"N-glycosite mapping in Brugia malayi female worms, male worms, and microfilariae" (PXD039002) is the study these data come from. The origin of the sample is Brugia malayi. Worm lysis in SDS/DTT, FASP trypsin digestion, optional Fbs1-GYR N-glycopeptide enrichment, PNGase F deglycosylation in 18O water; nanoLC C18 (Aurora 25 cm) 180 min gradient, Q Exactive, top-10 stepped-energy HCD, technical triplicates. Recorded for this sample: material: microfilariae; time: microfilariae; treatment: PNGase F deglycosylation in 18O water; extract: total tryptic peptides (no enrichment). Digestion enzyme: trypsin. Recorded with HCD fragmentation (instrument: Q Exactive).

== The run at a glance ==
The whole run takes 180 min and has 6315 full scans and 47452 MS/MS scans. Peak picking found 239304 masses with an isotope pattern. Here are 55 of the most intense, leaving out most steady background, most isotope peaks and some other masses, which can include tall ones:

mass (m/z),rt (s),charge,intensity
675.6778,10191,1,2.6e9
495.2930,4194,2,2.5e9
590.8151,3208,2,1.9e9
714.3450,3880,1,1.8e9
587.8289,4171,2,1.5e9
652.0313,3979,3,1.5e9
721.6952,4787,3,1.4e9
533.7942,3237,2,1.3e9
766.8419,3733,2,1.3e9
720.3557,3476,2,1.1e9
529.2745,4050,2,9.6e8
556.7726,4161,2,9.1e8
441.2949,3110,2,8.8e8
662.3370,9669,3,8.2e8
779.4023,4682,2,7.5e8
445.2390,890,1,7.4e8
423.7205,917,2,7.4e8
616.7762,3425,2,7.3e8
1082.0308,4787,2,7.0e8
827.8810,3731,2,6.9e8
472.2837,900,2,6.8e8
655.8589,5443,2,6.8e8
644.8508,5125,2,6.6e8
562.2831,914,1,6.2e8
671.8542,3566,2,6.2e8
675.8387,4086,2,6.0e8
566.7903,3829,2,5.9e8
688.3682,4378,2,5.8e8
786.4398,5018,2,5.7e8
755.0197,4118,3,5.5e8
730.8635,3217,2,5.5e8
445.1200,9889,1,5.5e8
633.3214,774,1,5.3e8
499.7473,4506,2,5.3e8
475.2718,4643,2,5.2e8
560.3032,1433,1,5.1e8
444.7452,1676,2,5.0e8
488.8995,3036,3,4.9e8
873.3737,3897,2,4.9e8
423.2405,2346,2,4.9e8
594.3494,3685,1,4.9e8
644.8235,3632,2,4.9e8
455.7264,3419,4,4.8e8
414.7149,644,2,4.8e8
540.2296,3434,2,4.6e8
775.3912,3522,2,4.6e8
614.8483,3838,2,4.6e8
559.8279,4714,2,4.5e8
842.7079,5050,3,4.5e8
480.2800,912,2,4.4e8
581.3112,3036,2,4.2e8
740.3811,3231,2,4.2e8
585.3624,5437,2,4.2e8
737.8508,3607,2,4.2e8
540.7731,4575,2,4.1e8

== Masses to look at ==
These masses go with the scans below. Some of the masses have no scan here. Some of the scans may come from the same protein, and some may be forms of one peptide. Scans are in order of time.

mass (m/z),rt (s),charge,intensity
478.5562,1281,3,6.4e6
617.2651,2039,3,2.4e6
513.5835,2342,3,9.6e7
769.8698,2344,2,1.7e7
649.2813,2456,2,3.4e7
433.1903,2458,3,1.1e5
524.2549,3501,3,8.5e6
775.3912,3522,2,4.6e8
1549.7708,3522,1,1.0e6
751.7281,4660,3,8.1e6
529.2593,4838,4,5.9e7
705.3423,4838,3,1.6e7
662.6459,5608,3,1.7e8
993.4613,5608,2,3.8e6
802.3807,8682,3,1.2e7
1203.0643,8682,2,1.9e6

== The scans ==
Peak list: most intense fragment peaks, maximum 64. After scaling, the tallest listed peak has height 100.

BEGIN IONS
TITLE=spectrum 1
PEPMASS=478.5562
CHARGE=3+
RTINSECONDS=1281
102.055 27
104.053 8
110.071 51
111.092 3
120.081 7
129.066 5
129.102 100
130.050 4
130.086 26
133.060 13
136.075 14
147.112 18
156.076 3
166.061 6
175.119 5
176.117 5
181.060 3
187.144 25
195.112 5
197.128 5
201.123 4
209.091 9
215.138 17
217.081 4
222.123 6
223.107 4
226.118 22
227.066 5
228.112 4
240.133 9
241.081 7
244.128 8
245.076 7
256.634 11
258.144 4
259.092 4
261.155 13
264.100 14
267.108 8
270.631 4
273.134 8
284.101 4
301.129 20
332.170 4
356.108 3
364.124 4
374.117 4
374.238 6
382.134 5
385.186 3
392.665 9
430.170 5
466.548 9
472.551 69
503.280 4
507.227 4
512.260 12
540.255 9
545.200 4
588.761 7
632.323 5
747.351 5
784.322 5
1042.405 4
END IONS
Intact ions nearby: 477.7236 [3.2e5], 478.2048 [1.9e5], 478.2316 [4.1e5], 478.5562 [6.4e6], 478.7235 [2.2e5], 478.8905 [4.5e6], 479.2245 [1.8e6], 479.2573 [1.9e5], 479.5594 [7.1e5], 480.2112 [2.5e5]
Proposed peptides:
1. EKYHEDEELNK	99%
Marked peaks:
m/z 102.055: a1
m/z 110.071: immonium H
m/z 129.102: y1-18
m/z 130.086: y1-17
m/z 136.075: immonium Y
m/z 147.112: y1
m/z 217.081: int ED-28
m/z 227.066: int ED-18
m/z 240.133: b2-18
m/z 241.081: int EE-18
m/z 244.128: y2-17
m/z 245.076: int ED
m/z 258.144: b2
m/z 259.092: int EE
m/z 261.155: y2
m/z 267.108: int HE
m/z 270.631: b4-18^2
m/z 273.134: int YH-28
m/z 301.129: int YH
m/z 356.108: int EDE-18
m/z 364.124: int HED-18
m/z 374.117: int EDE
m/z 374.238: y3
m/z 382.134: int HED
m/z 392.665: b6-18^2
m/z 430.170: int YHE
m/z 472.551: prec-18^3
m/z 503.280: y4
m/z 507.227: y8^2
m/z 540.255: b4-18
m/z 545.200: int YHED
m/z 588.761: y9^2
m/z 632.323: y5
m/z 747.351: y6
m/z 784.322: b6-18
m/z 1042.405: b8-18

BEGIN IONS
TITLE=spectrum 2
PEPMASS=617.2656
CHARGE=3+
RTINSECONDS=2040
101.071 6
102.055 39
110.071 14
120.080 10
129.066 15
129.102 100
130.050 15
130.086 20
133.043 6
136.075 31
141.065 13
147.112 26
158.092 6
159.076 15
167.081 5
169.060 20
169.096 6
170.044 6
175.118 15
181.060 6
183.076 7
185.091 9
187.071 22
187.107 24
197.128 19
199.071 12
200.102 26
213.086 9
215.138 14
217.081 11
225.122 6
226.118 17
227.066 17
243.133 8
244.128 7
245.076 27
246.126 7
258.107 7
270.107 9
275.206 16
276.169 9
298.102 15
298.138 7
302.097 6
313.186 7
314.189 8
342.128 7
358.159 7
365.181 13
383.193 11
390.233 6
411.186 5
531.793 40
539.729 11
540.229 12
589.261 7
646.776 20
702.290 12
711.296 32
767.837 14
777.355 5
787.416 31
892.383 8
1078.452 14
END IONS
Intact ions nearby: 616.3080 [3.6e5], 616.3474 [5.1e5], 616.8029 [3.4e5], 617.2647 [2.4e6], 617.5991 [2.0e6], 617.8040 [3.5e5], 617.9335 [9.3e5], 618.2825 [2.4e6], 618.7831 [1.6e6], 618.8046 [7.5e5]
Proposed peptides:
1. EGEIEDVGEDEEEDKK	99%
Marked peaks:
m/z 102.055: a1
m/z 129.102: y1-18
m/z 130.086: y1-17
m/z 147.112: y1
m/z 159.076: a2
m/z 169.060: b2-18
m/z 187.071: b2
m/z 187.107: y3-17^2
m/z 275.206: y2
m/z 298.102: b3-18
m/z 302.097: int GED
m/z 358.159: int IED
m/z 390.233: y3
m/z 411.186: b4-18
m/z 539.729: y9^2
m/z 540.229: b5-18
m/z 589.261: y10^2
m/z 646.776: y11^2
m/z 702.290: y12-18^2
m/z 711.296: y12^2
m/z 767.837: y13^2
m/z 777.355: y6
m/z 892.383: y7
m/z 1078.452: y9

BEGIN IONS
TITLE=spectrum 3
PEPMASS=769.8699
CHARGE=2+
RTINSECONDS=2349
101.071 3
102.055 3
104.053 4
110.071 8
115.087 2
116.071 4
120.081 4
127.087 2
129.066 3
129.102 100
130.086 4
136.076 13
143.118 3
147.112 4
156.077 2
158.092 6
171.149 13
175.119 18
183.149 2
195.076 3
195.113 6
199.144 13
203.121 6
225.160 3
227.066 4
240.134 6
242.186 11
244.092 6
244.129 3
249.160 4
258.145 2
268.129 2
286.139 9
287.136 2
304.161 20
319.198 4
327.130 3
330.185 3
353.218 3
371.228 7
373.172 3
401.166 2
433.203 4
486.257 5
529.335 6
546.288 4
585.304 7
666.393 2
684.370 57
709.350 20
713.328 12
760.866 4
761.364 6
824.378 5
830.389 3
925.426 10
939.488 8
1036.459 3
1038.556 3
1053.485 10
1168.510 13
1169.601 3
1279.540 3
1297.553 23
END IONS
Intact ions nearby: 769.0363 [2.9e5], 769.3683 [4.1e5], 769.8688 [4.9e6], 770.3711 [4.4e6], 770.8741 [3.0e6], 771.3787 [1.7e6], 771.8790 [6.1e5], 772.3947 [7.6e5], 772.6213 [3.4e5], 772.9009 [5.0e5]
Proposed peptides:
1. IKEDQTDYLEER	99%
Marked peaks:
m/z 101.071: immonium Q
m/z 102.055: immonium E
m/z 136.076: immonium Y
m/z 158.092: y1-17
m/z 175.119: y1
m/z 225.160: b2-17
m/z 242.186: b2
m/z 287.136: y2-17
m/z 304.161: y2
m/z 353.218: b3-18
m/z 371.228: b3
m/z 373.172: int KED
m/z 433.203: y3
m/z 486.257: b4
m/z 546.288: y4
m/z 709.350: y5
m/z 713.328: y11^2
m/z 760.866: prec-18^2
m/z 761.364: prec-17^2
m/z 824.378: y6
m/z 830.389: b7
m/z 925.426: y7
m/z 1036.459: y8-17
m/z 1053.485: y8
m/z 1168.510: y9
m/z 1279.540: y10-18
m/z 1297.553: y10

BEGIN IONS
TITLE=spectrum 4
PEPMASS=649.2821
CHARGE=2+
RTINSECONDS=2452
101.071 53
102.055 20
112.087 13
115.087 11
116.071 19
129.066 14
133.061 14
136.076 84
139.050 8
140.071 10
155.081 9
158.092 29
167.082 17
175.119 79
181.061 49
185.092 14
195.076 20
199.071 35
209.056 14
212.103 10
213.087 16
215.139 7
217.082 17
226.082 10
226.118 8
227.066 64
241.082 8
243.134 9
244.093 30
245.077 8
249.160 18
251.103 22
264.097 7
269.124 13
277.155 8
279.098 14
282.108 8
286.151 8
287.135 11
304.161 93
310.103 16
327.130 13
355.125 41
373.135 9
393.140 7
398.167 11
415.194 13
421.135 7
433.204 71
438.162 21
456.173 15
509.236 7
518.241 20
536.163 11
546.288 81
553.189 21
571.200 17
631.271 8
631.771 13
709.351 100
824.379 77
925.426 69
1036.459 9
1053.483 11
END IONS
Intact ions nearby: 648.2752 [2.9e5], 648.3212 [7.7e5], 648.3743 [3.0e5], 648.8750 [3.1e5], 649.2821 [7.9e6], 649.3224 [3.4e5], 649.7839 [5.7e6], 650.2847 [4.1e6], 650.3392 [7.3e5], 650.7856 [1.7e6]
Compared with scan 3, the neutral mass is about 241.18 Da lighter. Shared peaks include scan 3's y1, y2, y3, y4, y5, y6, y7 and y8. Moved by the same mass: scan 3's b4 to 245.077 (b2 here).
Proposed peptides:
1. EDQTDYLEER	99%
Marked peaks:
m/z 101.071: immonium Q
m/z 102.055: a1
m/z 112.087: immonium R-17
m/z 136.076: immonium Y
m/z 158.092: y1-17
m/z 175.119: y1
m/z 215.139: int LE-28
m/z 217.082: a2
m/z 227.066: b2-18
m/z 243.134: int LE
m/z 244.093: int DQ
m/z 245.077: b2
m/z 249.160: int YL-28
m/z 251.103: int DY-28
m/z 277.155: int YL
m/z 279.098: int DY
m/z 286.151: y2-18
m/z 287.135: y2-17
m/z 304.161: y2
m/z 355.125: b3-18
m/z 373.135: b3
m/z 415.194: y3-18
m/z 433.204: y3
m/z 456.173: b4-18
m/z 518.241: y8-18^2
m/z 546.288: y4
m/z 571.200: b5-18
m/z 709.351: y5
m/z 824.379: y6
m/z 925.426: y7
m/z 1036.459: y8-17
m/z 1053.483: y8

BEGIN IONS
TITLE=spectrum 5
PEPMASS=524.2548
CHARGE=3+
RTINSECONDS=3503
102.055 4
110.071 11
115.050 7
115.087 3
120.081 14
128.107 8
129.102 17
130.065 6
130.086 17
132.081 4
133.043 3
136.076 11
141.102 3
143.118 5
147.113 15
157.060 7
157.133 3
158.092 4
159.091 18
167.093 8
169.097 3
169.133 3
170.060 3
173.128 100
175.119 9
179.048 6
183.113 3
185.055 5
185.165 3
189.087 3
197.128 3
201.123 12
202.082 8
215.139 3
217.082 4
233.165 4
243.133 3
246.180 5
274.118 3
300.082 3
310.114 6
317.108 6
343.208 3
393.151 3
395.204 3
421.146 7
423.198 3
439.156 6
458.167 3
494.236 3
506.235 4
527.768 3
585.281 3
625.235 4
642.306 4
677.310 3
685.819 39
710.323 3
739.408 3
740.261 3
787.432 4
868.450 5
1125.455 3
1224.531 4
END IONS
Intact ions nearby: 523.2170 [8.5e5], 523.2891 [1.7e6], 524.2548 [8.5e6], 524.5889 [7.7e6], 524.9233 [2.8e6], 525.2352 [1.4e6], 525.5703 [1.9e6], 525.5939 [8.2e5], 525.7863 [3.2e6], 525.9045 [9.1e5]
Proposed peptides:
1. SLSNDWEDH(+57.02)LAVK	70%
Marked peaks:
m/z 102.055: immonium E
m/z 110.071: immonium H
m/z 129.102: y1-18
m/z 130.086: y1-17
m/z 147.113: y1
m/z 159.091: immonium W
m/z 173.128: a2
m/z 183.113: b2-18
m/z 201.123: b2
m/z 202.082: int SN
m/z 246.180: y2
m/z 310.114: int DH(+57.02)
m/z 317.108: int SND
m/z 421.146: int EDH(+57.02)-18
m/z 423.198: int DH(+57.02)L
m/z 439.156: int EDH(+57.02)
m/z 494.236: int DH(+57.02)LA
m/z 527.768: y8^2
m/z 585.281: y9^2
m/z 625.235: int WEDH(+57.02)
m/z 642.306: y10^2
m/z 677.310: y11-17^2
m/z 685.819: y11^2
m/z 739.408: y6
m/z 868.450: y7

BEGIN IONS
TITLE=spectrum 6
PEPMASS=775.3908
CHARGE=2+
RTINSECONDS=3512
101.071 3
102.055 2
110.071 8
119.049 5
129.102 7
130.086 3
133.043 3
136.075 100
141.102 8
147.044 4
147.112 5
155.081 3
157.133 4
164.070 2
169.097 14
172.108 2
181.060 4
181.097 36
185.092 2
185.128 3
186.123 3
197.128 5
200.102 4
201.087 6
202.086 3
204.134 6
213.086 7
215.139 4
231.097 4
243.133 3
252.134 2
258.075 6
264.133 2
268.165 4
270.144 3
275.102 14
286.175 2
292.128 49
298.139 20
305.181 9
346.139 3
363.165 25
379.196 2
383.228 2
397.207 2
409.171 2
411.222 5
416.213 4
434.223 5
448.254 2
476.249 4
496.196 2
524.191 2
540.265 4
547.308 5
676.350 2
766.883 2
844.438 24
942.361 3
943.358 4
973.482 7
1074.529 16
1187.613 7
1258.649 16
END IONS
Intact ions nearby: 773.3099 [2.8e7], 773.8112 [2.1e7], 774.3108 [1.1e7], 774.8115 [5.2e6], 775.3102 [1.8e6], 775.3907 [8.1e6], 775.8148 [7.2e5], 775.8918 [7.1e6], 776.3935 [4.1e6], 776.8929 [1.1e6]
Proposed peptides:
1. YQALTEPAELETGK	99%
Marked peaks:
m/z 101.071: immonium Q
m/z 102.055: immonium E
m/z 129.102: y1-18
m/z 130.086: y1-17
m/z 136.075: immonium Y
m/z 141.102: int PA-28
m/z 147.112: y1
m/z 157.133: int AL-28
m/z 169.097: int PA
m/z 172.108: int QA-28
m/z 185.128: int AL
m/z 186.123: y2-18
m/z 197.128: int LT-18
m/z 200.102: int QA
m/z 201.087: int AE
m/z 204.134: y2
m/z 213.086: int TE-18
m/z 215.139: int LT
m/z 231.097: int TE
m/z 243.133: int EL
m/z 264.133: a2
m/z 268.165: int ALT-18
m/z 275.102: b2-17
m/z 286.175: int ALT
m/z 292.128: b2
m/z 298.139: int EPA
m/z 305.181: y3
m/z 346.139: b3-17
m/z 363.165: b3
m/z 411.222: int PAEL
m/z 416.213: y4-18
m/z 434.223: y4
m/z 448.254: a4
m/z 476.249: b4
m/z 540.265: int PAELE
m/z 547.308: y5
m/z 676.350: y6
m/z 766.883: prec-17^2
m/z 844.438: y8
m/z 973.482: y9
m/z 1074.529: y10
m/z 1187.613: y11
m/z 1258.649: y12

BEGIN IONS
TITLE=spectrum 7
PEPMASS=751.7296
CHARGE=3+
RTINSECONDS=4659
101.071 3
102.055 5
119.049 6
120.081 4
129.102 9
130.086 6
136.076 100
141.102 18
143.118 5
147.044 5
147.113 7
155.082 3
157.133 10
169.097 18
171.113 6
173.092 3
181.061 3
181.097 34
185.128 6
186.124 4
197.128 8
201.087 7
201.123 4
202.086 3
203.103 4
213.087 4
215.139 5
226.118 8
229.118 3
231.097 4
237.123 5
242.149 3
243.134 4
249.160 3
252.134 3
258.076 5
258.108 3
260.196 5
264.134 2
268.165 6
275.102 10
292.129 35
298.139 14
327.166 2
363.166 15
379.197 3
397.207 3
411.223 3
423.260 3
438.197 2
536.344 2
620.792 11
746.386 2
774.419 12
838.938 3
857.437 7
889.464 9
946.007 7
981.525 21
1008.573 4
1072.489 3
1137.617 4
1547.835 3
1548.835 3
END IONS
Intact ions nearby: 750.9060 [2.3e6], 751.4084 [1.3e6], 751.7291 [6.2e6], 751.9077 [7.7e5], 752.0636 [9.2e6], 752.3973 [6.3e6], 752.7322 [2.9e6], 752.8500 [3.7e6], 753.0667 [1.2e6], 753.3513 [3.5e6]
Compared with scan 6, this peptide measures about 703.40 Da heavier. Shared peaks include that scan's b2, b3 and y1. Shifted by that mass: that scan's y3 to 1008.573 (y8 here), y4 to 1137.617 (y9 here), y8 to 1547.835 (y13 here).
Proposed peptides:
1. YQALTEPAELETGK(+57.02)ELYIK	60%
2. YQALTEPAELETGKE(+57.02)LYIK	10%
Marked peaks under the best match:
m/z 101.071: immonium Q
m/z 102.055: immonium E
m/z 129.102: y1-18
m/z 130.086: y1-17
m/z 136.076: immonium Y
m/z 141.102: int PA-28
m/z 147.113: y1
m/z 157.133: int AL-28
m/z 169.097: int PA
m/z 173.092: int AE-28
m/z 185.128: int AL
m/z 197.128: int LT-18
m/z 201.087: int AE
m/z 203.103: int TE-28
m/z 213.087: int TE-18
m/z 215.139: int LT
m/z 231.097: int TE
m/z 243.134: int EL
m/z 260.196: y2
m/z 264.134: a2
m/z 275.102: b2-17
m/z 292.129: b2
m/z 298.139: int EPA
m/z 363.166: b3
m/z 411.223: int PAEL
m/z 423.260: y3
m/z 536.344: y4
m/z 774.419: y13^2
m/z 838.938: y14^2
m/z 889.464: y15^2
m/z 946.007: y16^2
m/z 981.525: y17^2
m/z 1008.573: y8
m/z 1137.617: y9
m/z 1547.835: y13
m/z 1548.835: y13 M+1

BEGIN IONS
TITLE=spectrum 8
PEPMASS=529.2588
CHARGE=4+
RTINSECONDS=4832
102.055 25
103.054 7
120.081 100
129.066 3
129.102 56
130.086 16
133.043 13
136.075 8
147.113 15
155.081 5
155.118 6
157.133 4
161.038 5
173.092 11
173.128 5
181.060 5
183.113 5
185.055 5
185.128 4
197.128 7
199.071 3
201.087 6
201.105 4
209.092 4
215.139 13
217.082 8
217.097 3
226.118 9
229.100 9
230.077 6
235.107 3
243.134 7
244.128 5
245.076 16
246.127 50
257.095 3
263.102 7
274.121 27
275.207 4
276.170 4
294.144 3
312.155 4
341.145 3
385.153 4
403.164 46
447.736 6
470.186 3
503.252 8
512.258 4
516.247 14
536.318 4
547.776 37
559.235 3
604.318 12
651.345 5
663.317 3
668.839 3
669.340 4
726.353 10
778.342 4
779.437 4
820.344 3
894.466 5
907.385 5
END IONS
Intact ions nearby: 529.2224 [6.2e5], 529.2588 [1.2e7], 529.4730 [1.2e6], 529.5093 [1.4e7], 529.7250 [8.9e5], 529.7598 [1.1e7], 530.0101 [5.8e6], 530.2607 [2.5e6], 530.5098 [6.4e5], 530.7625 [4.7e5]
Proposed peptides:
1. C(+57.02)LELFDEIAEDKDNFKK	99%
Marked peaks:
m/z 102.055: immonium E
m/z 120.081: immonium F
m/z 129.102: y1-18
m/z 130.086: y1-17
m/z 133.043: a1
m/z 147.113: y1
m/z 157.133: int IA-28
m/z 173.092: int AE-28
m/z 185.128: int IA
m/z 201.087: int AE
m/z 215.139: int LE-28
m/z 217.082: int DE-28
m/z 230.077: int DN
m/z 235.107: int FD-28
m/z 243.134: int LE
m/z 244.128: int DK
m/z 245.076: int DE
m/z 246.127: a2
m/z 263.102: int FD
m/z 274.121: b2
m/z 275.207: y2
m/z 276.170: int FK
m/z 385.153: b3-18
m/z 403.164: b3
m/z 447.736: y7^2
m/z 503.252: y8-18^2
m/z 512.258: y8^2
m/z 516.247: b4
m/z 536.318: y4
m/z 547.776: y9^2
m/z 604.318: y10^2
m/z 651.345: y5
m/z 663.317: b5
m/z 668.839: y11^2
m/z 669.340: y11^2 M+1
m/z 726.353: y12^2
m/z 778.342: b6
m/z 779.437: y6
m/z 894.466: y7
m/z 907.385: b7

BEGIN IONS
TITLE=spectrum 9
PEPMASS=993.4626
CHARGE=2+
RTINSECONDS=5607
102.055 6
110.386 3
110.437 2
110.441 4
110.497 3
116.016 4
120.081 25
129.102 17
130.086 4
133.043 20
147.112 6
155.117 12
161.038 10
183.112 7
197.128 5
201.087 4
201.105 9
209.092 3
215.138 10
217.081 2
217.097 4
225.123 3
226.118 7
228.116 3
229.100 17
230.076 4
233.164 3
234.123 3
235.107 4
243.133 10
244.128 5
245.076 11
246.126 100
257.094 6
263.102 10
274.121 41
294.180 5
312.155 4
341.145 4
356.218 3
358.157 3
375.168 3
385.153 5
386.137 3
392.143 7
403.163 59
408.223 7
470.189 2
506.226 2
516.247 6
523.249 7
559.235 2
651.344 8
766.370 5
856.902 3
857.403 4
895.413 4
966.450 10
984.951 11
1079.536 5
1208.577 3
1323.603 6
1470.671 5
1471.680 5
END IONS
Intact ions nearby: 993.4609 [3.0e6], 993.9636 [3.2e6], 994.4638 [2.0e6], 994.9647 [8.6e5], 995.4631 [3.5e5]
Compared with scan 8, this peptide measures about 128.10 Da lighter. The peaks in common include that scan's b2, b3, b4 and y1. Moved by the same mass: scan 8's y4 to 408.223 (y3 here), y5 to 523.249 (y4 here), y6 to 651.344 (y5 here), y7 to 766.370 (y6 here).
Proposed peptides:
1. C(+57.02)LELFDEIAEDKDNFK	99%
Marked peaks:
m/z 102.055: immonium E
m/z 120.081: immonium F
m/z 129.102: y1-18
m/z 130.086: y1-17
m/z 133.043: a1
m/z 147.112: y1
m/z 201.087: int AE
m/z 215.138: int LE-28
m/z 217.081: int DE-28
m/z 225.123: int LE-18
m/z 230.076: int DN
m/z 235.107: int FD-28
m/z 243.133: int LE
m/z 244.128: int DK
m/z 245.076: int DE
m/z 246.126: a2
m/z 263.102: int FD
m/z 274.121: b2
m/z 294.180: y2
m/z 356.218: int LEL
m/z 358.157: int DEI
m/z 375.168: a3
m/z 385.153: b3-18
m/z 392.143: int FDE
m/z 403.163: b3
m/z 408.223: y3
m/z 506.226: y4-17
m/z 516.247: b4
m/z 523.249: y4
m/z 651.344: y5
m/z 766.370: y6
m/z 856.902: y14^2
m/z 857.403: y14^2 M+1
m/z 895.413: y7
m/z 966.450: y8
m/z 984.951: prec-17^2
m/z 1079.536: y9
m/z 1208.577: y10
m/z 1323.603: y11
m/z 1470.671: y12
m/z 1471.680: y12 M+1

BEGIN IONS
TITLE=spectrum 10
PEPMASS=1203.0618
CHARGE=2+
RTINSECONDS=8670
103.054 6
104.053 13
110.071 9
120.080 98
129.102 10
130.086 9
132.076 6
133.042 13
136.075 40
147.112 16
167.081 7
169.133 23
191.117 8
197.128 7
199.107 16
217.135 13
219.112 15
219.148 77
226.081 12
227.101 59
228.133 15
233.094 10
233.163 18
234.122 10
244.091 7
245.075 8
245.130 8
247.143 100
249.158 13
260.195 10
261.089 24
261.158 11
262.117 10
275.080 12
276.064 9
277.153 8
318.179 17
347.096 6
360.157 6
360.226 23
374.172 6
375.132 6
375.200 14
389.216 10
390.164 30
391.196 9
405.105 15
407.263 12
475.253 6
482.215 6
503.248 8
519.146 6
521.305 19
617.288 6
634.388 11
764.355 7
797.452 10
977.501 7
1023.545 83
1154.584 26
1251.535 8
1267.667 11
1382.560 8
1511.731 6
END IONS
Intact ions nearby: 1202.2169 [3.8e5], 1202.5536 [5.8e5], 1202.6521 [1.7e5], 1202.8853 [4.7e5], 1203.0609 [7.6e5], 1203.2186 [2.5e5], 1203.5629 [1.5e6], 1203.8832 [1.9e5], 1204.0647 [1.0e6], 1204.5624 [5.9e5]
Proposed peptides:
1. VFIMENC(+57.02)DELMPEYLNFIK	99%
Marked peaks:
m/z 104.053: immonium M
m/z 120.080: immonium F
m/z 129.102: y1-18
m/z 130.086: y1-17
m/z 133.042: immonium C(cam)
m/z 136.075: immonium Y
m/z 147.112: y1
m/z 199.107: int PE-28
m/z 217.135: int IM-28
m/z 219.148: a2
m/z 226.081: int EN-18
m/z 227.101: int PE
m/z 228.133: int LN
m/z 233.094: int ME-28
m/z 233.163: int FI-28
m/z 234.122: int NF-28
m/z 244.091: int EN
m/z 245.075: int DE
m/z 245.130: int IM
m/z 247.143: b2
m/z 249.158: int YL-28
m/z 260.195: y2
m/z 261.089: int ME
m/z 261.158: int FI
m/z 262.117: int NF
m/z 275.080: int NC(+57.02)
m/z 276.064: int C(+57.02)D
m/z 277.153: int YL
m/z 360.226: b3
m/z 374.172: int IME
m/z 375.132: int MEN
m/z 375.200: int LNF
m/z 390.164: int PEY
m/z 391.196: int YLN
m/z 405.105: int C(+57.02)DE
m/z 407.263: y3
m/z 503.248: int PEYL
m/z 519.146: int ENC(+57.02)D
m/z 521.305: y4
m/z 617.288: int PEYLN
m/z 634.388: y5
m/z 764.355: int PEYLNF
m/z 797.452: y6
m/z 1023.545: y8
m/z 1154.584: y9
m/z 1251.535: b10
m/z 1267.667: y10
m/z 1382.560: b11
m/z 1511.731: y12

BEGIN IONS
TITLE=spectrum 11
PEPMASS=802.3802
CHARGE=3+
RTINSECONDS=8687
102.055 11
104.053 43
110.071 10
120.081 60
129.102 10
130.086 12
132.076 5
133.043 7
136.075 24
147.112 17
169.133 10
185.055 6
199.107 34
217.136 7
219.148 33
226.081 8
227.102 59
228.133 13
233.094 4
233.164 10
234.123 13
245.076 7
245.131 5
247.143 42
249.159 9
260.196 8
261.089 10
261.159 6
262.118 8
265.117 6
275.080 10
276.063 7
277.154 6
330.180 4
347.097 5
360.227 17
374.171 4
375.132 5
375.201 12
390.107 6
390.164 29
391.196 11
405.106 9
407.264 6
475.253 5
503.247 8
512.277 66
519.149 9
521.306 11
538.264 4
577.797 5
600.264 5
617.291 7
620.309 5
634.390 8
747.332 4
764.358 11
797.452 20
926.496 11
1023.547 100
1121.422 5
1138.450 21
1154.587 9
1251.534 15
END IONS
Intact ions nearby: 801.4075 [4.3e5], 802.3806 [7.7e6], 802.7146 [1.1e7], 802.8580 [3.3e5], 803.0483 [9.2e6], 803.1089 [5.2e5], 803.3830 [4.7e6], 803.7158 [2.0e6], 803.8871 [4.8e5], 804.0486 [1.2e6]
Same neutral mass as scan 10, in a different charge state and at about the same time. Shared peaks include that scan's y1, y2, y3, y4, y5, y6, y8 and y9.
Proposed peptides:
1. VFIMENC(+57.02)DELMPEYLNFIK	99%
Marked peaks:
m/z 102.055: immonium E
m/z 104.053: immonium M
m/z 120.081: immonium F
m/z 129.102: y1-18
m/z 130.086: y1-17
m/z 133.043: immonium C(cam)
m/z 136.075: immonium Y
m/z 147.112: y1
m/z 199.107: int PE-28
m/z 217.136: int IM-28
m/z 219.148: a2
m/z 227.102: int PE
m/z 228.133: int LN
m/z 233.094: int ME-28
m/z 234.123: int NF-28
m/z 245.076: int DE
m/z 245.131: int IM
m/z 247.143: b2
m/z 249.159: int YL-28
m/z 260.196: y2
m/z 261.089: int ME
m/z 261.159: y4^2
m/z 262.118: int NF
m/z 275.080: int NC(+57.02)
m/z 276.063: int C(+57.02)D
m/z 277.154: int YL
m/z 360.227: b3
m/z 374.171: int IME
m/z 375.132: int MEN
m/z 375.201: int LNF
m/z 390.107: int NC(+57.02)D
m/z 390.164: int PEY
m/z 391.196: int YLN
m/z 405.106: int C(+57.02)DE
m/z 407.264: y3
m/z 503.247: int PEYL
m/z 512.277: y8^2
m/z 519.149: int ENC(+57.02)D
m/z 521.306: y4
m/z 538.264: int YLNF
m/z 577.797: y9^2
m/z 617.291: int PEYLN
m/z 620.309: b5
m/z 634.390: y5
m/z 764.358: int PEYLNF
m/z 797.452: y6
m/z 926.496: y7
m/z 1023.547: y8
m/z 1121.422: b9-17
m/z 1138.450: b9
m/z 1154.587: y9
m/z 1251.534: b10

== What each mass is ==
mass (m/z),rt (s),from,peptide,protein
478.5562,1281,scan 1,EKYHEDEELNK,bma-hsp-90
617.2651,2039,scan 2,EGEIEDVGEDEEEDKK,bma-hsp-90
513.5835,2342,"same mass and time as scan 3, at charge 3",IKEDQTDYLEER,bma-hsp-90
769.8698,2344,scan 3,IKEDQTDYLEER,bma-hsp-90
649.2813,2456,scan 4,EDQTDYLEER,bma-hsp-90
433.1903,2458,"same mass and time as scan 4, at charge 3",EDQTDYLEER,bma-hsp-90
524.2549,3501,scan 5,SLSNDWEDH(+57.02)LAVK (uncertain),"bma-hsp-90, if the peptide is right"
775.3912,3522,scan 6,YQALTEPAELETGK,bma-hsp-90
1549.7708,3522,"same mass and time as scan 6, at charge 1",YQALTEPAELETGK,bma-hsp-90
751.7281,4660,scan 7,YQALTEPAELETGK(+57.02)ELYIK (uncertain),"bma-hsp-90, if the peptide is right"
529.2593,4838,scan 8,C(+57.02)LELFDEIAEDKDNFKK,bma-hsp-90
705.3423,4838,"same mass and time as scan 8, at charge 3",C(+57.02)LELFDEIAEDKDNFKK,bma-hsp-90
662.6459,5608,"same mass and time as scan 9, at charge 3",C(+57.02)LELFDEIAEDKDNFK,bma-hsp-90
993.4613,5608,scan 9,C(+57.02)LELFDEIAEDKDNFK,bma-hsp-90
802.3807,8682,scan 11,VFIMENC(+57.02)DELMPEYLNFIK,bma-hsp-90
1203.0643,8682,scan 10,VFIMENC(+57.02)DELMPEYLNFIK,bma-hsp-90

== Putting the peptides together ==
- Scans 1, 2, 3, 4, 6, 8, 9, 10 and 11: 8 peptides of Heat shock protein 90 (bma-hsp-90, A0A0H5S7Y7). These scans cover residues 51-64, 180-191, 238-253, 264-274, 350-368 and 402-418 of its 717 residues. Scans 5 and 7 may belong here too.